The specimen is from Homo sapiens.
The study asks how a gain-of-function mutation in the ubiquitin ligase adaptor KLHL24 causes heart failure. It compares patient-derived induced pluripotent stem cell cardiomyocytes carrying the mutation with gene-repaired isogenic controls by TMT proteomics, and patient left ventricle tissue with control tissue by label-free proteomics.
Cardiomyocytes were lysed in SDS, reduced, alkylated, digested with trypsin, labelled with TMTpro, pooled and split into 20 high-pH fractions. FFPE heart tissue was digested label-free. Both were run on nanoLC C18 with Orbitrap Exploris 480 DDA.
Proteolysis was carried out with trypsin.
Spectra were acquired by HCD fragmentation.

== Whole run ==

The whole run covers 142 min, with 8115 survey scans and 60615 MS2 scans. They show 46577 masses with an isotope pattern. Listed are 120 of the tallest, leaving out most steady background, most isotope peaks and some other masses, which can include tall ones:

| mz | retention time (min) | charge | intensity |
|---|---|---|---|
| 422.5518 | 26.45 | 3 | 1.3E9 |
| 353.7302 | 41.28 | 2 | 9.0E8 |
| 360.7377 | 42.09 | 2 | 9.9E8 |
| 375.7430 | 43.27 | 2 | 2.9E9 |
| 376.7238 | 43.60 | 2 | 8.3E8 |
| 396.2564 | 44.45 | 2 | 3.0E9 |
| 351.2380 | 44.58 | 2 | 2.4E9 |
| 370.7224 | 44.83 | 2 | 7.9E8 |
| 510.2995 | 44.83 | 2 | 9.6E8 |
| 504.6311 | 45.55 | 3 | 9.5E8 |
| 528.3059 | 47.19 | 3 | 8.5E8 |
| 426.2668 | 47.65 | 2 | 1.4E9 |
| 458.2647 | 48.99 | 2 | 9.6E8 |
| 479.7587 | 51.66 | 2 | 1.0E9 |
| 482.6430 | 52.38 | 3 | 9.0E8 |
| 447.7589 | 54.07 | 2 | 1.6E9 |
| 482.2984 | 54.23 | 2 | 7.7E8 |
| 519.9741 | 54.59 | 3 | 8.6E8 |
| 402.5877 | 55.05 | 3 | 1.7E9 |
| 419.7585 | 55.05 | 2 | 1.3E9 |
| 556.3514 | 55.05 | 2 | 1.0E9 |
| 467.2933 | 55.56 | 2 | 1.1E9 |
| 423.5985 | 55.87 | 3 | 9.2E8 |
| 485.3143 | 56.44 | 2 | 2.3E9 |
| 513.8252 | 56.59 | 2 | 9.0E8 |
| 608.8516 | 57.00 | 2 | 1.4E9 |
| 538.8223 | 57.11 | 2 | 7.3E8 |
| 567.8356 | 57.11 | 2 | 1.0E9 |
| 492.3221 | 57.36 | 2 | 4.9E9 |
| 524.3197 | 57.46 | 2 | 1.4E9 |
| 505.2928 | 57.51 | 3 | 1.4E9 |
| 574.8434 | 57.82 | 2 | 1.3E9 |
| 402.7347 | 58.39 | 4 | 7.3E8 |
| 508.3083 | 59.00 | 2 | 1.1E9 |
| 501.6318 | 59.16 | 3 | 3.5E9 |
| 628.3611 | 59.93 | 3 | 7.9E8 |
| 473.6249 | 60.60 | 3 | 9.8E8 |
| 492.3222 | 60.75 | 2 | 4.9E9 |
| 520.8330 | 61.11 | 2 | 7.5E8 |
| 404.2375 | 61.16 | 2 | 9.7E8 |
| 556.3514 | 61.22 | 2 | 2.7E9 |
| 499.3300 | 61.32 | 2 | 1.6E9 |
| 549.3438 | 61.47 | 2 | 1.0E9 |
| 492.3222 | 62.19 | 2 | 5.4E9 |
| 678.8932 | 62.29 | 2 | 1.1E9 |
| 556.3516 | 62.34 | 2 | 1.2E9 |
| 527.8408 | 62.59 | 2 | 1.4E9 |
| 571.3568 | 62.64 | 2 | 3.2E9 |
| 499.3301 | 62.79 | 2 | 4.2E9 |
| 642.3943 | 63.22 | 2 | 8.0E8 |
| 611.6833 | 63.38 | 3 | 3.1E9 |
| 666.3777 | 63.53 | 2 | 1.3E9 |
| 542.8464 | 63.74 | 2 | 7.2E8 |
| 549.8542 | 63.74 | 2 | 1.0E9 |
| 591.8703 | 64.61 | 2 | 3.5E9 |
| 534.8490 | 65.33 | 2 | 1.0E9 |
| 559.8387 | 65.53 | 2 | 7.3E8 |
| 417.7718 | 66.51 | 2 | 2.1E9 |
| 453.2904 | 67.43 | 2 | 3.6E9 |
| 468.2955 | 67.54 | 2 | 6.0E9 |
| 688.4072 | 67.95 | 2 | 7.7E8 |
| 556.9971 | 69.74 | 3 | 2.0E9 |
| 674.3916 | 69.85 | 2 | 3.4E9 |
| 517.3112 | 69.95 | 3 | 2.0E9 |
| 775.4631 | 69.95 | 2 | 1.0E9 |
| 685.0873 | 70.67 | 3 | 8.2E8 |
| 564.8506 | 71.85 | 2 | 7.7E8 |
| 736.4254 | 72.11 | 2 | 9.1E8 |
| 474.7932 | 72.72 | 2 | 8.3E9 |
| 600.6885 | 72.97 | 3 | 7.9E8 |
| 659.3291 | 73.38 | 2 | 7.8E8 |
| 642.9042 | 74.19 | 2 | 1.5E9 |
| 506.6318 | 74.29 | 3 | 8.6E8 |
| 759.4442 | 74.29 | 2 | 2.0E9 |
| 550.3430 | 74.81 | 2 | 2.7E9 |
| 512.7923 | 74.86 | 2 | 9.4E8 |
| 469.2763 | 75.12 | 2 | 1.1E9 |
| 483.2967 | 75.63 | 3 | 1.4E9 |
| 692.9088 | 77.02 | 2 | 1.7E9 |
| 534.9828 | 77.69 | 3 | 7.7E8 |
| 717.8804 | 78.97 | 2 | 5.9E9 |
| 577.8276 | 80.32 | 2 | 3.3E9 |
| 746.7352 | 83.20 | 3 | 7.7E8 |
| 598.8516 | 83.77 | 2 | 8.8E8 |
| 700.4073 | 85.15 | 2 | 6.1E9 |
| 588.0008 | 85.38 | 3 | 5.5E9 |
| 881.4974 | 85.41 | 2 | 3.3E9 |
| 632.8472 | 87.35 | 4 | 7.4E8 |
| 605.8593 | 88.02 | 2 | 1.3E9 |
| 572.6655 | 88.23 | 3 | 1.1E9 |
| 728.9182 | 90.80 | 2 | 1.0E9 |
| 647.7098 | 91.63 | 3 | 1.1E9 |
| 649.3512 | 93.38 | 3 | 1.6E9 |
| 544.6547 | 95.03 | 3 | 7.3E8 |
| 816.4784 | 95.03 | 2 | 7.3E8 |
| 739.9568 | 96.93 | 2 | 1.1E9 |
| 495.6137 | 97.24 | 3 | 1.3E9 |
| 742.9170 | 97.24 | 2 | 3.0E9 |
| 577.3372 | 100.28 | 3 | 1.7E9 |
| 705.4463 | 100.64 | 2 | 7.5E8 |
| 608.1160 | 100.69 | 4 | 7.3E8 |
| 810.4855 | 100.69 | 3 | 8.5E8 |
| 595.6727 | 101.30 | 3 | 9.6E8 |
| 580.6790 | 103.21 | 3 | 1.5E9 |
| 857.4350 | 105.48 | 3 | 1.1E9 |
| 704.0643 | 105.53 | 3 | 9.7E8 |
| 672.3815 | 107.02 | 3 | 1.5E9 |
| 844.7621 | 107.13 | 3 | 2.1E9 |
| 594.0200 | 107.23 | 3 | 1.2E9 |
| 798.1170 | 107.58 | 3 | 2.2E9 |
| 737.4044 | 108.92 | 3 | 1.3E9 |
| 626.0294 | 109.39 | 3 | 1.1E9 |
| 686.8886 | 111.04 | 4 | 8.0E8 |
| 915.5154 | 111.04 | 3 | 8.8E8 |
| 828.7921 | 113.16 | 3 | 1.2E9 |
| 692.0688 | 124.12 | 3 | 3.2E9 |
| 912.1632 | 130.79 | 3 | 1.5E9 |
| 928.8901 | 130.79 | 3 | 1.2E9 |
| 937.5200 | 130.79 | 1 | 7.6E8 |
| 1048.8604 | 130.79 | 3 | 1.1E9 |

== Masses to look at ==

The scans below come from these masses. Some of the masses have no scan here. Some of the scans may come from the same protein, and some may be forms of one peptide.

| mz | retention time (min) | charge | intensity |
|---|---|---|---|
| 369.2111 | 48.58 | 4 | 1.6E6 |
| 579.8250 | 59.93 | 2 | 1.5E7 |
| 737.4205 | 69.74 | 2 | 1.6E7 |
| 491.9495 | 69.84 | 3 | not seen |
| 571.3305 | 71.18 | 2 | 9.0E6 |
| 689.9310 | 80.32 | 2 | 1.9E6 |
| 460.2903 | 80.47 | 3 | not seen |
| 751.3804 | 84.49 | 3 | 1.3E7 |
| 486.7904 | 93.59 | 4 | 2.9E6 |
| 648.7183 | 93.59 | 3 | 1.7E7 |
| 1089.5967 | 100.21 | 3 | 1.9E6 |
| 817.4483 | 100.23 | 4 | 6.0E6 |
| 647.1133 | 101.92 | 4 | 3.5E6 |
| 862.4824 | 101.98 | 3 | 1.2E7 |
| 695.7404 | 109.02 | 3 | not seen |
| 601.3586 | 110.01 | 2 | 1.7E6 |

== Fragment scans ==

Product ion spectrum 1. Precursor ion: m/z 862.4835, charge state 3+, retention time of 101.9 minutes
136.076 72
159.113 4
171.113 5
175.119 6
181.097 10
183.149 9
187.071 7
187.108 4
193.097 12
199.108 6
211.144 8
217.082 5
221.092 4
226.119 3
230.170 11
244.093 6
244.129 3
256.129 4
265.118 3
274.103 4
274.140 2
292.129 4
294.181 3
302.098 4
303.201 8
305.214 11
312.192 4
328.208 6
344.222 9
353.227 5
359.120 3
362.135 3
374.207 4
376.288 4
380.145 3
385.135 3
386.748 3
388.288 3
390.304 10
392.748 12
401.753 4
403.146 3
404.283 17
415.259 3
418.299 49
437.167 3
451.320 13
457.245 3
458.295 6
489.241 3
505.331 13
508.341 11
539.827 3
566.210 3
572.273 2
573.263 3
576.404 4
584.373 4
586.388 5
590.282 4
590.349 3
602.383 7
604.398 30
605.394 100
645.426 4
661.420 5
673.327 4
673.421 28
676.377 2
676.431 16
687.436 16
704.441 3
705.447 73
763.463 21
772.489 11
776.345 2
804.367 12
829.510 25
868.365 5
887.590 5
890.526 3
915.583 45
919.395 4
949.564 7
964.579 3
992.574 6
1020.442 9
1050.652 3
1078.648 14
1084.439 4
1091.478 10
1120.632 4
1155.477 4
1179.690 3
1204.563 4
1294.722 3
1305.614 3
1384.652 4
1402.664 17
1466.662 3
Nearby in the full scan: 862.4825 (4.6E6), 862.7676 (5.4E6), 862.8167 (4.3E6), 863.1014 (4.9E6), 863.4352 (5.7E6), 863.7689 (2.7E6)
Ion assignments: 451.320: y1 +K(tmtpro); 508.341: y2 +G; 605.394: y3 +P; 303.201: y3 2+; 676.431: y4 +A; 763.463: y5 +S; 949.564: y7 +SV; 404.283: b1 +(tmtpro)-V; 505.331: b2 +T; 604.398: b3 +V; 705.447: b4 +T; 915.583: b6 +PI; 1078.648: b7 +Y; 1179.690: b8 +T; 1294.722: b9 +D; 586.388: b3-H2O; 687.436: b4-H2O; 376.288: a1; 576.404: a3; 887.590: a6; 1050.652: a7; 159.113: internal VS-CO; 171.113: internal TP-CO; 181.097: internal TP-H2O; 183.149: internal PI-CO; 187.071: internal GE; 187.108: internal VS; 199.108: internal TP; 211.144: internal PI; 217.082: internal TD; 226.119: internal APG; 244.093: internal GEG; 244.129: internal GVS; 256.129: internal SAP; 265.118: internal YT; 274.103: internal TDG; 274.140: internal SVS; 294.181: internal TPI-H2O; 302.098: internal DGE; 312.192: internal TPI; 359.120: internal DGEG; 362.135: internal YTD-H2O; 374.207: internal PIY; 380.145: internal YTD; 403.146: internal TDGE; 437.167: internal YTDG; 590.282: internal PIYTD; 136.076: Imm-Y; 305.214: tag ion
Possible sequences: {"(tmtpro)-VTVTPIYTDGEGVSVSAPGK(tmtpro)": 0.99}
Source protein: Collagen alpha-1(XIV) chain (COL14A1, Q05707)
Another precursor seems to contribute: (tmtpro)-IPSAVGYQPTLATDMGTM(ox)QER, 3+, precursor 862.77. Ions: 175.119: y1; 602.383: b3; 673.421: b4; 772.489: b5; 829.510: b6; 868.365: y7; 992.574: b7; 1084.439: y9; 1120.632: b8; 1155.477: y10; 1466.662: y13

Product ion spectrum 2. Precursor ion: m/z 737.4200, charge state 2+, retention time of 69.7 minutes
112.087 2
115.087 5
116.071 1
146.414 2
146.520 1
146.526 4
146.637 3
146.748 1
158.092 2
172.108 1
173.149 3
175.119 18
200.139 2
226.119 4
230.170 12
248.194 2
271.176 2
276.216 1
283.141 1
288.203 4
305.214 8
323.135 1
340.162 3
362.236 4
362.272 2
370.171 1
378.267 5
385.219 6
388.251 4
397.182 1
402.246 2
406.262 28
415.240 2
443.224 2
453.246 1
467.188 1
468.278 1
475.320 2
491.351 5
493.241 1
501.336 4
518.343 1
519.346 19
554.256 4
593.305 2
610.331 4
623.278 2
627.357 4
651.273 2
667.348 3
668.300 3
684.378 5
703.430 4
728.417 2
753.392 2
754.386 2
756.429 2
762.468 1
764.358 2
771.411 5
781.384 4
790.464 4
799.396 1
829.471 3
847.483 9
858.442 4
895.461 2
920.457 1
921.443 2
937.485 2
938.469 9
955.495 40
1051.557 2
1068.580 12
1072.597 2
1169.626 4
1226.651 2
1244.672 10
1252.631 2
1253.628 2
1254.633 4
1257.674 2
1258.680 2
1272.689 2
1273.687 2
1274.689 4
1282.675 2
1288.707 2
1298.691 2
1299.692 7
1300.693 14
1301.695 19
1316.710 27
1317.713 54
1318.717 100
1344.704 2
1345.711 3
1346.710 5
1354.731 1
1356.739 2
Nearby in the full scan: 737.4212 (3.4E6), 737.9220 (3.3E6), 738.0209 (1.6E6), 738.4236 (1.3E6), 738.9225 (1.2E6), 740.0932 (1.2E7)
Ion assignments: 175.119: y1 +R; 288.203: y2 +L; 402.246: y3 +N; 627.357: y5 +PQ; 684.378: y6 +G; 771.411: y7 +S; 858.442: y8 +S; 955.495: y9 +P; 1068.580: y10 +L; 406.262: b1 +(tmtpro)-T; 519.346: b2 +L; 703.430: b4 +PS; 790.464: b5 +S; 847.483: b6 +G; 1072.597: b8 +PQ; 158.092: y1-NH3; 271.176: y2-NH3; 385.219: y3-NH3; 610.331: y5-NH3; 667.348: y6-NH3; 754.386: y7-NH3; 937.485: y9-H2O; 938.469: y9-NH3; 1051.557: y10-NH3; 501.336: b2-H2O; 829.471: b6-H2O; 378.267: a1; 491.351: a2; 762.468: a5; 728.417: p-H2O 2+; 283.141: internal GPQ; 340.162: internal PQN; 370.171: internal SGPQ; 397.182: internal GPQN; 453.246: internal PQNL; 554.256: internal PSSGPQ; 112.087: Imm-R-NH3; 305.214: tag ion
Possible sequences: {"(tmtpro)-TLPSSGPQNLR": 0.99}
Source protein: Collagen alpha-1(XIV) chain (COL14A1, Q05707)

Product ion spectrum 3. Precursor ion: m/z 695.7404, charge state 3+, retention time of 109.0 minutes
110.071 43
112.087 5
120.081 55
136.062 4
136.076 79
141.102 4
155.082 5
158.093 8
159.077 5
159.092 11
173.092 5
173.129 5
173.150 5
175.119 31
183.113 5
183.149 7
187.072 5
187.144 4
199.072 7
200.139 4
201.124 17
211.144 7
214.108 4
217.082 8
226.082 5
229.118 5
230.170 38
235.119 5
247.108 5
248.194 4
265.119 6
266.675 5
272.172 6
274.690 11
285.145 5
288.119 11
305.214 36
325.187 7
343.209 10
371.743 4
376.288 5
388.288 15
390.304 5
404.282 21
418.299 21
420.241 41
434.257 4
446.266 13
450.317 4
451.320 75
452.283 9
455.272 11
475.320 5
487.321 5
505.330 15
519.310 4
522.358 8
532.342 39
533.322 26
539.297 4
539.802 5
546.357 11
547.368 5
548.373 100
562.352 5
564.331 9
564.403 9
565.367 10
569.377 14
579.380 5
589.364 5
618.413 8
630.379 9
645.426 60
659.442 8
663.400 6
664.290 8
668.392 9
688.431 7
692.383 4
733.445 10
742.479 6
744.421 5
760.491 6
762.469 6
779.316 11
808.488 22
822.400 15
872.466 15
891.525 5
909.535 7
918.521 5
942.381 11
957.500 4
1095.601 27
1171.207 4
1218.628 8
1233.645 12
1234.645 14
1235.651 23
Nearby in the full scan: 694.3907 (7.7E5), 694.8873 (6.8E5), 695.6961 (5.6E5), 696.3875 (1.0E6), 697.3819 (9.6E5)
Ion assignments: 451.320: y1 +K(tmtpro); 548.373: y2 +P; 274.690: y2 2+; 404.282: b1 +(tmtpro)-V; 532.342: b2 +Q; 645.426: b3 +I; 808.488: b4 +Y; 909.535: b5 +T; 1095.601: b7 +AD; 891.525: b5-H2O; 376.288: a1; 288.119: internal TAD; 136.076: Imm-Y; 305.214: tag ion
Possible sequences: {"(tmtpro)-VQIYTADISEIPK(tmtpro)": 0.99}
Source protein: Histone-lysine N-methyltransferase NSD2 (NSD2, O96028)

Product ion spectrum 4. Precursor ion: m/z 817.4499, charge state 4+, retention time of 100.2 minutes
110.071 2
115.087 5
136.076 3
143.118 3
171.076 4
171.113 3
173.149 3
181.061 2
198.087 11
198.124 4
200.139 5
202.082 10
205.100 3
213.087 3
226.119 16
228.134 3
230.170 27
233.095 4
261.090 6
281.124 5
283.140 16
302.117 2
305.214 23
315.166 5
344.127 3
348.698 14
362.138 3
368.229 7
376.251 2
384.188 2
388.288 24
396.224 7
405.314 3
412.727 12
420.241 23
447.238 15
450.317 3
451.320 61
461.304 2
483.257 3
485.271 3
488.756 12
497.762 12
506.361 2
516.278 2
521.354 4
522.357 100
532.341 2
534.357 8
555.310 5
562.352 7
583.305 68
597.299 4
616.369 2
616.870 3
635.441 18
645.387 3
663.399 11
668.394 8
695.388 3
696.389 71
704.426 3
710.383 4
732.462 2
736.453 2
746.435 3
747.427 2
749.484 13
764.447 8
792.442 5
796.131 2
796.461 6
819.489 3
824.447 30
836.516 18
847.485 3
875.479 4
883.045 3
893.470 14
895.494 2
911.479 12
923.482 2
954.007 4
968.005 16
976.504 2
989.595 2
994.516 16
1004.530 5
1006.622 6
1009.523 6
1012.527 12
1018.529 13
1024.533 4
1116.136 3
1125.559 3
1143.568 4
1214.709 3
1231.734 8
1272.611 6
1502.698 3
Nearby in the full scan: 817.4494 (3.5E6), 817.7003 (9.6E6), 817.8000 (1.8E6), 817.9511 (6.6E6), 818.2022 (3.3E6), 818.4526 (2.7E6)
Ion assignments: 451.320: y1 +K(tmtpro); 522.357: y2 +A; 635.441: y3 +L; 749.484: y4 +N; 836.516: y5 +S; 1006.622: y7 +GL; 1231.734: y9 +PQ; 616.369: y9 2+; 883.045: y11 2+ +K(tmtpro)T; 895.494: y19 3+; 420.241: b1 +(tmtpro)-D; 583.305: b2 +Y; 696.389: b3 +I; 824.447: b4 +Q; 911.479: b5 +S; 1012.527: b6 +T; 1143.568: b7 +M; 1272.611: b8 +E; 1502.698: b10 +TE; 968.005: b11 2+ +K(tmtpro); 1018.529: b12 2+ +T; 732.462: y4-NH3; 819.489: y5-NH3; 989.595: y7-NH3; 1214.709: y9-NH3; 893.470: b5-H2O; 994.516: b6-H2O; 1125.559: b7-H2O; 1009.523: b12-H2O 2+; 555.310: a2; 668.394: a3; 143.118: internal GL-CO; 171.113: internal GL; 198.124: internal PQ-CO; 200.139: internal NL-CO; 202.082: internal SN; 205.100: internal TM-CO; 226.119: internal PQ; 228.134: internal NL; 233.095: internal TM; 261.090: internal ME; 283.140: internal PQG; 315.166: internal LSN; 344.127: internal TME-H2O; 362.138: internal TME; 384.188: internal TPQG; 396.224: internal PQGL; 483.257: internal PQGLS; 506.361: internal K(tmtpro)T-CO; 534.357: internal K(tmtpro)T; 562.352: internal EK(tmtpro); 597.299: internal PQGLSN; 645.387: internal TEK(tmtpro)-H2O; 663.399: internal TEK(tmtpro); 764.447: internal TEK(tmtpro)T; 792.442: internal ETEK(tmtpro); 136.076: Imm-Y; 305.214: tag ion; 616.870: y9 2+ M+1
Possible sequences: {"(tmtpro)-DYIQSTMETEK(tmtpro)TPQGLSNLAK(tmtpro)": 0.99}
Source protein: EKC/KEOPS complex subunit TP53RK (TP53RK, Q96S44)

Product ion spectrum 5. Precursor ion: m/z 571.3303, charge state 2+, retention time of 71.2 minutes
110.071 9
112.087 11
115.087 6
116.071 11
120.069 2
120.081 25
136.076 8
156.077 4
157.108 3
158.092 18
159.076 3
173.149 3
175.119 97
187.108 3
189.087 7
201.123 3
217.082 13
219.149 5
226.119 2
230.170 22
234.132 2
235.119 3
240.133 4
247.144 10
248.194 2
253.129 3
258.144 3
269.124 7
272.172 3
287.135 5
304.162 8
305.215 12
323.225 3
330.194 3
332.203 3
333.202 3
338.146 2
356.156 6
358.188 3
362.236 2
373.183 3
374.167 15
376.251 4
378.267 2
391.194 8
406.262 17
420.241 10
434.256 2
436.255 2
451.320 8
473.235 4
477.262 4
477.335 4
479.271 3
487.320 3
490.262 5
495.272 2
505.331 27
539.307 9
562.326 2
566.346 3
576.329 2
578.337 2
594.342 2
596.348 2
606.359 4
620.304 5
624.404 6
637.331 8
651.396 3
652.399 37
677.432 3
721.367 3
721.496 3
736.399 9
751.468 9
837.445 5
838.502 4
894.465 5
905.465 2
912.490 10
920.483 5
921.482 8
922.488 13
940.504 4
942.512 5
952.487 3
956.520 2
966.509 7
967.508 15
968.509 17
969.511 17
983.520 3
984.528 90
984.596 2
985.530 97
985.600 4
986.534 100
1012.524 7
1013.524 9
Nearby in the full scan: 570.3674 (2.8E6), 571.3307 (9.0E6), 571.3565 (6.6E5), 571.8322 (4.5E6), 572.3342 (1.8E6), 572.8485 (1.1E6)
Ion assignments: 175.119: y1 +R; 304.162: y2 +E; 391.194: y3 +S; 490.262: y4 +V; 637.331: y5 +F; 736.399: y6 +V; 406.262: b1 +(tmtpro)-T; 505.331: b2 +V; 652.399: b3 +F; 751.468: b4 +V; 838.502: b5 +S; 157.108: y1-H2O; 158.092: y1-NH3; 287.135: y2-NH3; 373.183: y3-H2O; 374.167: y3-NH3; 473.235: y4-NH3; 620.304: y5-NH3; 487.320: b2-H2O; 378.267: a1; 477.335: a2; 624.404: a3; 562.326: p-H2O 2+; 112.087: Imm-R-NH3; 120.081: Imm-F; 305.215: tag ion
Possible sequences: {"(tmtpro)-TVFVSER": 0.99}
Source protein: Sideroflexin-2 (SFXN2, Q96NB2)

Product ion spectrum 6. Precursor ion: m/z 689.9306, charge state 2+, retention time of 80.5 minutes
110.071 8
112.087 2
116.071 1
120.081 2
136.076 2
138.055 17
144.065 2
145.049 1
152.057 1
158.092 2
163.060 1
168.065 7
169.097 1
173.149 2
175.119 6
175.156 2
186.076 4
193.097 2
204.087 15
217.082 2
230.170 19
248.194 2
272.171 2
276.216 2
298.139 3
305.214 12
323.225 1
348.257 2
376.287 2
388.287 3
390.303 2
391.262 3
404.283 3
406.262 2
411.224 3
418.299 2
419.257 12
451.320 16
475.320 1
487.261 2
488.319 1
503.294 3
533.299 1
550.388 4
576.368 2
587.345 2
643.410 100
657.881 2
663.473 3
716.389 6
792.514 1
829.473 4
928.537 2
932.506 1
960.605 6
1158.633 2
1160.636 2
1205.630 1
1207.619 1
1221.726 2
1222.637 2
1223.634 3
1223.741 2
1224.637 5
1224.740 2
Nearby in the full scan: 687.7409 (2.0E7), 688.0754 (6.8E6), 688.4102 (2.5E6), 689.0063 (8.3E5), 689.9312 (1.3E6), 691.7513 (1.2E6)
Ion assignments: 451.320: y1 +K(tmtpro); 550.388: y2 +V; 663.473: y3 +I; 792.514: y4 +E; 960.605: y6 +PA; 419.257: b1 +(tmtpro)-N; 587.345: b3 +PA; 716.389: b4 +E; 829.473: b5 +I; 928.537: b6 +V; 391.262: a1; 488.319: a2; 305.214: tag ion
Possible sequences: {"(tmtpro)-NPAEIVK(tmtpro)": 0.98}
Source protein: Calcium-binding protein 39-like (CAB39L, Q9H9S4)

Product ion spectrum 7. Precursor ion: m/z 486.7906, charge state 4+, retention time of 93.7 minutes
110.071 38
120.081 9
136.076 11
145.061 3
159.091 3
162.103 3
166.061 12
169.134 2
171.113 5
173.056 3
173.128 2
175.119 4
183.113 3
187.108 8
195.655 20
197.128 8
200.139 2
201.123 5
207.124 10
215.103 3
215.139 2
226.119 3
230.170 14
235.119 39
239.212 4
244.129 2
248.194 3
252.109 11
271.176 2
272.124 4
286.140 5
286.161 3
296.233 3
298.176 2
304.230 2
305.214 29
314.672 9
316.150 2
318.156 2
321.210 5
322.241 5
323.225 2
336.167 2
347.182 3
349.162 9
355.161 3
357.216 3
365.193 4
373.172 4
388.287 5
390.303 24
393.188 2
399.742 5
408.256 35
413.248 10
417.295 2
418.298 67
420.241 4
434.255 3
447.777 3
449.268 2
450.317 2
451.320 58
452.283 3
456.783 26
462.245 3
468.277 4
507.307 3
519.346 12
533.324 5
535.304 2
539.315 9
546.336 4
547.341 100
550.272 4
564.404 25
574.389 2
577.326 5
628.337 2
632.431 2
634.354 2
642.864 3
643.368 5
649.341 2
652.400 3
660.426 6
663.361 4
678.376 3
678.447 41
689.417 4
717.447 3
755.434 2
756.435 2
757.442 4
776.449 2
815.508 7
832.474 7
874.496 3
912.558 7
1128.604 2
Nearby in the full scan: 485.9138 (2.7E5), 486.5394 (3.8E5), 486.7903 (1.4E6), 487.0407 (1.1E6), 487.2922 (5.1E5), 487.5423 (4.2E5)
Ion assignments: 451.320: y1 +K(tmtpro); 564.404: y2 +I; 678.447: y3 +N; 815.508: y4 +H; 408.256: y4 2+; 912.558: y5 +P; 456.783: y5 2+; 507.307: y6 2+ +T; 642.864: y9 2+ +GDV; 418.298: b1 +(tmtpro)-I; 547.341: b2 +E; 660.426: b3 +L; 717.447: b4 +G; 832.474: b5 +D; 399.742: y4-NH3 2+; 634.354: y9-NH3 2+; 390.303: a1; 519.346: a2; 632.431: a3; 145.061: internal GD-CO; 171.113: internal LG; 173.056: internal GD; 173.128: internal VT-CO; 183.113: internal VT-H2O; 187.108: internal DV-CO; 201.123: internal VT; 207.124: internal PH-CO; 215.103: internal DV; 235.119: internal PH; 252.109: internal HN; 272.124: internal GDV; 286.140: internal LGD; 298.176: internal VTP; 316.150: internal DVT; 318.156: internal TPH-H2O; 336.167: internal TPH; 349.162: internal PHN; 365.193: internal HNI; 373.172: internal GDVT; 462.245: internal PHNI; 110.071: Imm-H; 305.214: tag ion; 643.368: y9 2+ M+1
Possible sequences: {"(tmtpro)-IELGDVTPHNIK(tmtpro)": 0.99}
Source protein: N-alpha-acetyltransferase 50 (NAA50, Q9GZZ1)

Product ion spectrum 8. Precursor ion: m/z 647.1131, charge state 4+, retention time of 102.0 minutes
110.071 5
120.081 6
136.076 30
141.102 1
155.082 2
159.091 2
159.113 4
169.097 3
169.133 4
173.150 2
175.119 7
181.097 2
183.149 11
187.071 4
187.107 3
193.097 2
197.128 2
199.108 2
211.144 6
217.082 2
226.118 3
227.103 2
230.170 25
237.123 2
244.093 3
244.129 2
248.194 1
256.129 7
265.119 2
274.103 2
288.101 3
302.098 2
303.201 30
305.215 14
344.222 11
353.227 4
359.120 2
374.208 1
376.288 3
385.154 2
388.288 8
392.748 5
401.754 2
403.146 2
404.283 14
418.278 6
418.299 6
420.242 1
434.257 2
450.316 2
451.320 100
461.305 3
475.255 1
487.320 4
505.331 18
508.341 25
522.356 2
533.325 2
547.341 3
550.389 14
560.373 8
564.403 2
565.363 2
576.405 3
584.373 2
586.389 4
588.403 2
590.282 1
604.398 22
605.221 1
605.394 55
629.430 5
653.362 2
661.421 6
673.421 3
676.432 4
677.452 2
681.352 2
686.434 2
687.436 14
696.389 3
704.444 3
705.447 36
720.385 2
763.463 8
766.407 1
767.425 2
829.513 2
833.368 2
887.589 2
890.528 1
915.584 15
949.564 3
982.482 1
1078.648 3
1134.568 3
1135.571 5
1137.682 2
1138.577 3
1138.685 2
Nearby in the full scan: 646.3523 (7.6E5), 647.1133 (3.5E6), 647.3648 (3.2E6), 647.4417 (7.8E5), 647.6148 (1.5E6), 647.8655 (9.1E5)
The same neutral mass as scan 1, at another charge and at about the same time. The peaks in common include that scan's b7, y1, y2, y3, y3 2+, y4, y5 and y7.
Ion assignments: 451.320: y1 +K(tmtpro); 508.341: y2 +G; 605.394: y3 +P; 303.201: y3 2+; 676.432: y4 +A; 763.463: y5 +S; 949.564: y7 +SV; 404.283: b1 +(tmtpro)-V; 505.331: b2 +T; 604.398: b3 +V; 705.447: b4 +T; 915.584: b6 +PI; 1078.648: b7 +Y; 487.320: b2-H2O; 586.389: b3-H2O; 687.436: b4-H2O; 376.288: a1; 576.405: a3; 677.452: a4; 887.589: a6; 141.102: internal AP-CO; 155.082: internal PG; 159.113: internal VS-CO; 169.097: internal AP; 181.097: internal TP-H2O; 183.149: internal PI-CO; 187.071: internal GE; 187.107: internal VS; 199.108: internal TP; 211.144: internal PI; 217.082: internal TD; 226.118: internal APG; 237.123: internal YT-CO; 244.093: internal GEG; 244.129: internal GVS; 256.129: internal SAP; 265.119: internal YT; 274.103: internal TDG; 302.098: internal DGE; 359.120: internal DGEG; 374.208: internal PIY; 403.146: internal TDGE; 475.255: internal TPIY; 590.282: internal PIYTD; 136.076: Imm-Y; 305.215: tag ion
Possible sequences: {"(tmtpro)-VTVTPIYTDGEGVSVSAPGK(tmtpro)": 0.99}
Source protein: Collagen alpha-1(XIV) chain (COL14A1, Q05707)

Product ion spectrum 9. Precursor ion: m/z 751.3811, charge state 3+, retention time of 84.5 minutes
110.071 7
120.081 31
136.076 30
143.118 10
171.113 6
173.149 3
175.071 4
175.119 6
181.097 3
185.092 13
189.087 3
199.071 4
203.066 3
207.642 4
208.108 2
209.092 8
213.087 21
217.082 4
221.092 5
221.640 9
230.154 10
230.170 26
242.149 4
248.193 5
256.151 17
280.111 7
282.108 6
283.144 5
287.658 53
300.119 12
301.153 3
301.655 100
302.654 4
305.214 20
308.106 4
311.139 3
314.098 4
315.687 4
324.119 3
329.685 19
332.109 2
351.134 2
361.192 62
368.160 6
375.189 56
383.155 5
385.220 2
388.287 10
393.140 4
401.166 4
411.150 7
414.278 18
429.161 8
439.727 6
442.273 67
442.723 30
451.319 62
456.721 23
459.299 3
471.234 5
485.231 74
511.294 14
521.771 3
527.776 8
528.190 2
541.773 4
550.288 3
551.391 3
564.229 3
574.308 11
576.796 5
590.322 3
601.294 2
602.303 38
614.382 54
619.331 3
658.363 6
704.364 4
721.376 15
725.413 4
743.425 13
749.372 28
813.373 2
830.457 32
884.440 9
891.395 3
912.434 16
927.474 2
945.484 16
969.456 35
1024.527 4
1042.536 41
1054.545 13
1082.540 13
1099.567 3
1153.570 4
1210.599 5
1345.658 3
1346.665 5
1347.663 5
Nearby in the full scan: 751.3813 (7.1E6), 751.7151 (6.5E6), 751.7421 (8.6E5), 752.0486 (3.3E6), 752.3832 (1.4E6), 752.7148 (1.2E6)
Ion assignments: 451.319: y1 +K(tmtpro); 614.382: y2 +Y; 743.425: y3 +E; 830.457: y4 +S; 945.484: y5 +D; 1042.536: y6 +P; 521.771: y6 2+; 442.273: b1 +(tmtpro)-H; 221.640: b1 2+; 602.303: b2 +C(cam); 301.655: b2 2+; 749.372: b3 +F; 375.189: b3 2+; 912.434: b4 +Y; 456.721: b4 2+; 969.456: b5 +G; 485.231: b5 2+; 1082.540: b6 +L; 541.773: b6 2+; 1210.599: b7 +Q; 725.413: y3-H2O; 927.474: y5-H2O; 1024.527: y6-H2O; 1153.570: y7-NH3; 576.796: y7-H2O 2+; 414.278: a1; 574.308: a2; 721.376: a3; 884.440: a4; 1054.545: a6; 143.118: internal GL-CO; 171.113: internal GL; 175.071: internal DS-CO; 185.092: internal PD-CO; 189.087: internal SE-CO; 199.071: internal SE-H2O; 203.066: internal DS; 213.087: internal PD; 217.082: internal SE; 221.092: internal YG; 242.149: internal LQ; 280.111: internal C(cam)F-CO; 282.108: internal PDS-H2O; 283.144: internal FY-CO; 300.119: internal PDS; 308.106: internal C(cam)F; 311.139: internal FY; 314.098: internal DSE-H2O; 332.109: internal DSE; 368.160: internal FYG; 429.161: internal PDSE; 528.190: internal C(cam)FYG; 110.071: Imm-H; 120.081: Imm-F; 136.076: Imm-Y; 305.214: tag ion
Possible sequences: {"(tmtpro)-HC(cam)FYGLQPDSEYK(tmtpro)": 0.99}
Source protein: Collagen alpha-1(XIV) chain (COL14A1, Q05707)

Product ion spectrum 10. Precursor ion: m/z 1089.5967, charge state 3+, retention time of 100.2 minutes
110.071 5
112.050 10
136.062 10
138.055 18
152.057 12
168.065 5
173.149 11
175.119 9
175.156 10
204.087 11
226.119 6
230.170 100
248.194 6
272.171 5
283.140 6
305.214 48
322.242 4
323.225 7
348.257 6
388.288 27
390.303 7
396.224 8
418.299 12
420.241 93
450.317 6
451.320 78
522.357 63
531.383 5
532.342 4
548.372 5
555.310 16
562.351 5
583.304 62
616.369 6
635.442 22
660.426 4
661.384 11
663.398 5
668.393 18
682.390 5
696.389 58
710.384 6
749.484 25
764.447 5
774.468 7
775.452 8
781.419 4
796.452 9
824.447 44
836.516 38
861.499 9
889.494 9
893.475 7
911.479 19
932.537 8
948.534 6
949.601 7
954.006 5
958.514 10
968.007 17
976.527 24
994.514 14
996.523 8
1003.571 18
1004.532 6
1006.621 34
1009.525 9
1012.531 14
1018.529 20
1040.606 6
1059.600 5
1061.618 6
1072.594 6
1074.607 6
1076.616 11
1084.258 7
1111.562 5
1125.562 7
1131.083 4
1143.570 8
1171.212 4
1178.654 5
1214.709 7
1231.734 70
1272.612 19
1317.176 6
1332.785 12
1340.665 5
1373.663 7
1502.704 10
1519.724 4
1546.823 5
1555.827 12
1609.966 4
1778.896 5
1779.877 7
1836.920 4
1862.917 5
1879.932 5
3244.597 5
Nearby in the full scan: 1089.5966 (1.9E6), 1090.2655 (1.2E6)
The same neutral mass as scan 4, in a different charge state and at about the same time. The peaks in common include scan 4's y1, y2, y3, y4, y5, y7, y9 and y9 2+.
Ion assignments: 451.320: y1 +K(tmtpro); 522.357: y2 +A; 635.442: y3 +L; 749.484: y4 +N; 836.516: y5 +S; 949.601: y6 +L; 1006.621: y7 +G; 1231.734: y9 +PQ; 616.369: y9 2+; 1332.785: y10 +T; 1178.654: y16 2+; 420.241: b1 +(tmtpro)-D; 583.304: b2 +Y; 696.389: b3 +I; 824.447: b4 +Q; 911.479: b5 +S; 1012.531: b6 +T; 1143.570: b7 +M; 1272.612: b8 +E; 1373.663: b9 +T; 1502.704: b10 +E; 968.007: b11 2+ +K(tmtpro); 1018.529: b12 2+ +T; 1131.083: b14 2+ +PQ; 1214.709: y9-NH3; 893.475: b5-H2O; 994.514: b6-H2O; 1125.562: b7-H2O; 1009.525: b12-H2O 2+; 555.310: a2; 668.393: a3; 796.452: a4; 226.119: internal PQ; 283.140: internal PQG; 396.224: internal PQGL; 562.351: internal EK(tmtpro); 663.398: internal TEK(tmtpro); 764.447: internal TEK(tmtpro)T; 305.214: tag ion
Possible sequences: {"(tmtpro)-DYIQSTMETEK(tmtpro)TPQGLSNLAK(tmtpro)": 0.99}
Source protein: EKC/KEOPS complex subunit TP53RK (TP53RK, Q96S44)

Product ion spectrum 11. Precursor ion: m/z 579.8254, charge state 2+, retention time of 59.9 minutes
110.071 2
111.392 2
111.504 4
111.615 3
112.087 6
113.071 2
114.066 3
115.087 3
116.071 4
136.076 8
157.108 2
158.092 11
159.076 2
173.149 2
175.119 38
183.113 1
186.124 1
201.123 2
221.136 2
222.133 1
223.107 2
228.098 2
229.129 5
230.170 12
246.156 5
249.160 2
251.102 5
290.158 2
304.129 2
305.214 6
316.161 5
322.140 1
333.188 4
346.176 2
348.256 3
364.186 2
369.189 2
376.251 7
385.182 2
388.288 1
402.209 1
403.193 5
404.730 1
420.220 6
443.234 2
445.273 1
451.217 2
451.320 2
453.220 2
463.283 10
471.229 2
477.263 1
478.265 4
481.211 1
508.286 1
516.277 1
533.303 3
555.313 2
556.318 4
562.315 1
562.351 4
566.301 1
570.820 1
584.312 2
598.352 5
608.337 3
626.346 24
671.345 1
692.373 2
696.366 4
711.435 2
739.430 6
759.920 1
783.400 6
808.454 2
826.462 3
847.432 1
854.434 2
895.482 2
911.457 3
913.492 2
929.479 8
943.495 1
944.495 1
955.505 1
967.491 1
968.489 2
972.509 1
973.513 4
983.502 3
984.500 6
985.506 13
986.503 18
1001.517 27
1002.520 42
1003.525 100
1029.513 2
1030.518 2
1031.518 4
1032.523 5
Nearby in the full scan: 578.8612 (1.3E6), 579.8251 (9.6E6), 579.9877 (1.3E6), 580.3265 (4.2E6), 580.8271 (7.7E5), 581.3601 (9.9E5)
Ion assignments: 175.119: y1 +R; 246.156: y2 +A; 333.188: y3 +S; 420.220: y4 +S; 533.303: y5 +I; 696.366: y6 +Y; 783.400: y7 +S; 376.251: b1 +(tmtpro)-A; 463.283: b2 +S; 626.346: b3 +Y; 739.430: b4 +I; 826.462: b5 +S; 913.492: b6 +S; 157.108: y1-H2O; 158.092: y1-NH3; 229.129: y2-NH3; 316.161: y3-NH3; 402.209: y4-H2O; 403.193: y4-NH3; 516.277: y5-NH3; 445.273: b2-H2O; 608.337: b3-H2O; 808.454: b5-H2O; 895.482: b6-H2O; 348.256: a1; 598.352: a3; 711.435: a4; 570.820: p-H2O 2+; 346.176: internal SYI-H2O; 364.186: internal SYI; 451.217: internal SYIS; 112.087: Imm-R-NH3; 136.076: Imm-Y; 305.214: tag ion
Possible sequences: {"(tmtpro)-ASYISSAR": 0.99}
Source protein: Triokinase/FMN cyclase (TKFC, Q3LXA3)

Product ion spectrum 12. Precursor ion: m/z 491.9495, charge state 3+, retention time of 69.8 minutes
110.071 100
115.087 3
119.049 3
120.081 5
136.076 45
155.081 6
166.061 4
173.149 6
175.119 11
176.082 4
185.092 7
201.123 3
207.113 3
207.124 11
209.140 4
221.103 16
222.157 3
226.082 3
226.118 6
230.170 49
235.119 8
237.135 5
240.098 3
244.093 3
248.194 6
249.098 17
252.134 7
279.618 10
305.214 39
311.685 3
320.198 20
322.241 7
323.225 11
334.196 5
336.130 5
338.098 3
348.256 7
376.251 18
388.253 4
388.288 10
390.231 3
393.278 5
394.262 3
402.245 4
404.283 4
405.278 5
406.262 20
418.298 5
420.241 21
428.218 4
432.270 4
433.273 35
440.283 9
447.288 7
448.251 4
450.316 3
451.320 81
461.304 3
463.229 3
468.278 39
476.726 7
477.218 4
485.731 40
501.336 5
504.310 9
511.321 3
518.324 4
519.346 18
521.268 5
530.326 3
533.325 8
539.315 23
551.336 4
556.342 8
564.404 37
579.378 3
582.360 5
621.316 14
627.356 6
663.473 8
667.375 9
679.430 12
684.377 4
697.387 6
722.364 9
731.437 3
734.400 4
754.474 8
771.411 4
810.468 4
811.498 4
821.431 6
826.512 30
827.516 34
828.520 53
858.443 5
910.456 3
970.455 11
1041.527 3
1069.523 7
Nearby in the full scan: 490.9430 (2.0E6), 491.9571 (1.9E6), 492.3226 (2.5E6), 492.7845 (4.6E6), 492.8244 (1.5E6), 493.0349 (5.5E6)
Same neutral mass as scan 2, at another charge and at about the same time. Recurring here: that scan's b1, b2, y1, y3, y5, y6, y7 and y8.
Ion assignments: 175.119: y1 +R; 402.245: y3 +NL; 627.356: y5 +PQ; 684.377: y6 +G; 771.411: y7 +S; 858.443: y8 +S; 406.262: b1 +(tmtpro)-T; 519.346: b2 +L; 501.336: b2-H2O; 305.214: tag ion
Possible sequences: {"(tmtpro)-TLPSSGPQNLR": 0.90}
Source protein: Collagen alpha-1(XIV) chain (COL14A1, Q05707)

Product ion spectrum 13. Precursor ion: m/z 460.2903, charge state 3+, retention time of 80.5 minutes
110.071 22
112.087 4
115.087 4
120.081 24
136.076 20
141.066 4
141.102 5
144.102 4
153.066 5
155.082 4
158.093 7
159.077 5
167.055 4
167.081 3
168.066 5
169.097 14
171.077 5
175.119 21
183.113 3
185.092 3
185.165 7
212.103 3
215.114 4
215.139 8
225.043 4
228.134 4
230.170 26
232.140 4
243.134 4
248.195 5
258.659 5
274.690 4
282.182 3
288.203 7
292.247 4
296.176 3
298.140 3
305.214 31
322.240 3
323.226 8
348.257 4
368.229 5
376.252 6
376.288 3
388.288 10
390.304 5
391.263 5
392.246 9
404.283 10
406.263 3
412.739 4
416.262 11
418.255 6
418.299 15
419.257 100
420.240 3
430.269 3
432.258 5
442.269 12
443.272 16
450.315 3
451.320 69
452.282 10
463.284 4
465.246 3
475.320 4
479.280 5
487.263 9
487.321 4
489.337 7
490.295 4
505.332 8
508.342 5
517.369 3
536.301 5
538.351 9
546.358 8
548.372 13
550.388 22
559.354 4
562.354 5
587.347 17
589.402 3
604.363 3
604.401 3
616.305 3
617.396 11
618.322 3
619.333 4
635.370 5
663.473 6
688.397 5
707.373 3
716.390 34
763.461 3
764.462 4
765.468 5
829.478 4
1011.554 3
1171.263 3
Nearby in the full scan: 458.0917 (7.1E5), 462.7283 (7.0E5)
The same neutral mass as scan 6, in a different charge state and at about the same time. Recurring here: scan 6's b1, b3, b4, b5, y1, y2 and y3.
Ion assignments: 451.320: y1 +K(tmtpro); 550.388: y2 +V; 663.473: y3 +I; 419.257: b1 +(tmtpro)-N; 587.347: b3 +PA; 716.390: b4 +E; 829.478: b5 +I; 391.263: a1; 559.354: a3; 688.397: a4; 298.140: internal PAE; 305.214: tag ion
Possible sequences: {"(tmtpro)-NPAEIVK(tmtpro)": 0.95}
Source protein: Calcium-binding protein 39-like (CAB39L, Q9H9S4)

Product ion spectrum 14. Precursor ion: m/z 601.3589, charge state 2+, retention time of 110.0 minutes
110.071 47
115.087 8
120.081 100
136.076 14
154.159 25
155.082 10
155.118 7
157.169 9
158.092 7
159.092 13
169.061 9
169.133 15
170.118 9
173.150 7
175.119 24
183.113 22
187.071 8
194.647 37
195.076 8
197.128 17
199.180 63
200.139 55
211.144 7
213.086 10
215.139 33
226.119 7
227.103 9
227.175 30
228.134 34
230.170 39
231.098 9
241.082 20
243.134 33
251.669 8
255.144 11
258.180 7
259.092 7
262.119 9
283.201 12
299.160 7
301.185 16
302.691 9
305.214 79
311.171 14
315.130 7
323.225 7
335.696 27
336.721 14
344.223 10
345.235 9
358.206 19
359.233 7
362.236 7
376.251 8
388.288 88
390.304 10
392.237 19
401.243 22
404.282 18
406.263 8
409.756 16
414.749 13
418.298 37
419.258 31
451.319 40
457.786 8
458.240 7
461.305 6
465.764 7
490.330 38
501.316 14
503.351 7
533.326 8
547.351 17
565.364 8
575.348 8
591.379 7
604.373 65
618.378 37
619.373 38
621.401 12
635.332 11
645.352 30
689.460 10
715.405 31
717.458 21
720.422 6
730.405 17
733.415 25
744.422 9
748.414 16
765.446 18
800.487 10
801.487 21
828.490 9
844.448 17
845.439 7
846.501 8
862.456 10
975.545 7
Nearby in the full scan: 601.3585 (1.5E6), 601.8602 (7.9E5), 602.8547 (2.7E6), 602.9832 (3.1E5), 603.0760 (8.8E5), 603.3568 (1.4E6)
Ion assignments: no ion series assigned
Possible sequences: no confident match

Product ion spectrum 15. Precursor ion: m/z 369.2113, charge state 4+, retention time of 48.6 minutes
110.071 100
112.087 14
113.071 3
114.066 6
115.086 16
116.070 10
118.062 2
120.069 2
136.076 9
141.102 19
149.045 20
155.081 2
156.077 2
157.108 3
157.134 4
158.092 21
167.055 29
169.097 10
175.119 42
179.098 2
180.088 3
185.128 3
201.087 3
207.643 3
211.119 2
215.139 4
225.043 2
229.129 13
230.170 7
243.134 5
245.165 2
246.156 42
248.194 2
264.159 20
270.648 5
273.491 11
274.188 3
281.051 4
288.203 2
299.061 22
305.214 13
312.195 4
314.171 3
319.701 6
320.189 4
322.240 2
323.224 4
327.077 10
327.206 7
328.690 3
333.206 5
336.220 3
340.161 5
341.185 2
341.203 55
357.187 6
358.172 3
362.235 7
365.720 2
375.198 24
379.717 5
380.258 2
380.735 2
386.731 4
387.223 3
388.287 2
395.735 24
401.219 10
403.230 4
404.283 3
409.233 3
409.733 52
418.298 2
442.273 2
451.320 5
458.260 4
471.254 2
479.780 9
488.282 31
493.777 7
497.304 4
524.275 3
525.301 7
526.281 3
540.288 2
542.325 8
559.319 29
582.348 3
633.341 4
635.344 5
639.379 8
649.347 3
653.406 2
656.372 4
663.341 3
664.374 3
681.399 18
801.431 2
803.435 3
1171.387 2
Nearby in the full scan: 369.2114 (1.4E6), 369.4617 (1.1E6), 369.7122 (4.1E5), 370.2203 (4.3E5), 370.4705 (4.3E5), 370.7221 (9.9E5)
Ion assignments: 175.119: y1 +R; 246.156: y2 +A; 375.198: y3 +E; 488.282: y4 +L; 559.319: y5 +A; 656.372: y6 +P; 328.690: y6 2+; 362.235: b1 +(tmtpro)-G; 525.301: b2 +Y; 681.399: b3 +R; 341.203: b3 2+; 409.733: b4 2+ +H; 273.491: b4 3+; 458.260: b5 2+ +P; 493.777: b6 2+ +A; 157.108: y1-H2O; 158.092: y1-NH3; 229.129: y2-NH3; 357.187: y3-H2O; 358.172: y3-NH3; 179.098: y3-H2O 2+; 471.254: y4-NH3; 664.374: b3-NH3; 801.431: b4-NH3; 401.219: b4-NH3 2+; 497.304: a2; 653.406: a3; 141.102: internal PA-CO; 157.134: internal AL-CO; 169.097: internal PA; 185.128: internal AL; 201.087: internal EA; 215.139: internal LE-CO; 243.134: internal LE; 314.171: internal ALE; 110.071: Imm-H; 112.087: Imm-R-NH3; 136.076: Imm-Y; 305.214: tag ion
Possible sequences: {"(tmtpro)-GYRHPALEAR": 0.99}
Source protein: EKC/KEOPS complex subunit TP53RK (TP53RK, Q96S44)

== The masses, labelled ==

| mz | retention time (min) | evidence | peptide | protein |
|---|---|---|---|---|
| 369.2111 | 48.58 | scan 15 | (tmtpro)-GYRHPALEAR | TP53RK |
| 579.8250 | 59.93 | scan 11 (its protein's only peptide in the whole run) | (tmtpro)-ASYISSAR | TKFC (rests on one peptide) |
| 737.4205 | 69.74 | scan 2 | (tmtpro)-TLPSSGPQNLR | COL14A1 |
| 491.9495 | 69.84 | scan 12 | (tmtpro)-TLPSSGPQNLR | COL14A1 |
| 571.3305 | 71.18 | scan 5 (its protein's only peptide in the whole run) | (tmtpro)-TVFVSER | SFXN2 (rests on one peptide) |
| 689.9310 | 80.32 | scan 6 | (tmtpro)-NPAEIVK(tmtpro) | CAB39L |
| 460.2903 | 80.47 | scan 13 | (tmtpro)-NPAEIVK(tmtpro) | CAB39L |
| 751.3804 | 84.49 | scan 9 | (tmtpro)-HC(cam)FYGLQPDSEYK(tmtpro) | COL14A1 |
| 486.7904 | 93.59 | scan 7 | (tmtpro)-IELGDVTPHNIK(tmtpro) | NAA50 |
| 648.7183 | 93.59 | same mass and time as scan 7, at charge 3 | (tmtpro)-IELGDVTPHNIK(tmtpro) | NAA50 |
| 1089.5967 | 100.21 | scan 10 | (tmtpro)-DYIQSTMETEK(tmtpro)TPQGLSNLAK(tmtpro) | TP53RK |
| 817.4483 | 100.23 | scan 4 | (tmtpro)-DYIQSTMETEK(tmtpro)TPQGLSNLAK(tmtpro) | TP53RK |
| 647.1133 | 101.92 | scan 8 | (tmtpro)-VTVTPIYTDGEGVSVSAPGK(tmtpro) | COL14A1 |
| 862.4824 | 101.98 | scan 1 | (tmtpro)-VTVTPIYTDGEGVSVSAPGK(tmtpro) | COL14A1 |
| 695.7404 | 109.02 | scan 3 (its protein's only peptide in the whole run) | (tmtpro)-VQIYTADISEIPK(tmtpro) | NSD2 (rests on one peptide) |
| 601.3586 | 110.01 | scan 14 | unlabelled | - |

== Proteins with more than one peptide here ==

- Scans 1, 2, 8, 9 and 12: 3 peptides of Collagen alpha-1(XIV) chain (COL14A1, Q05707). These scans cover residues 806-836 and 972-984 of its 1796 residues.
- Scans 4, 10 and 15: 2 peptides of EKC/KEOPS complex subunit TP53RK (TP53RK, Q96S44). These scans cover residues 66-75 and 124-144 of its 253 residues.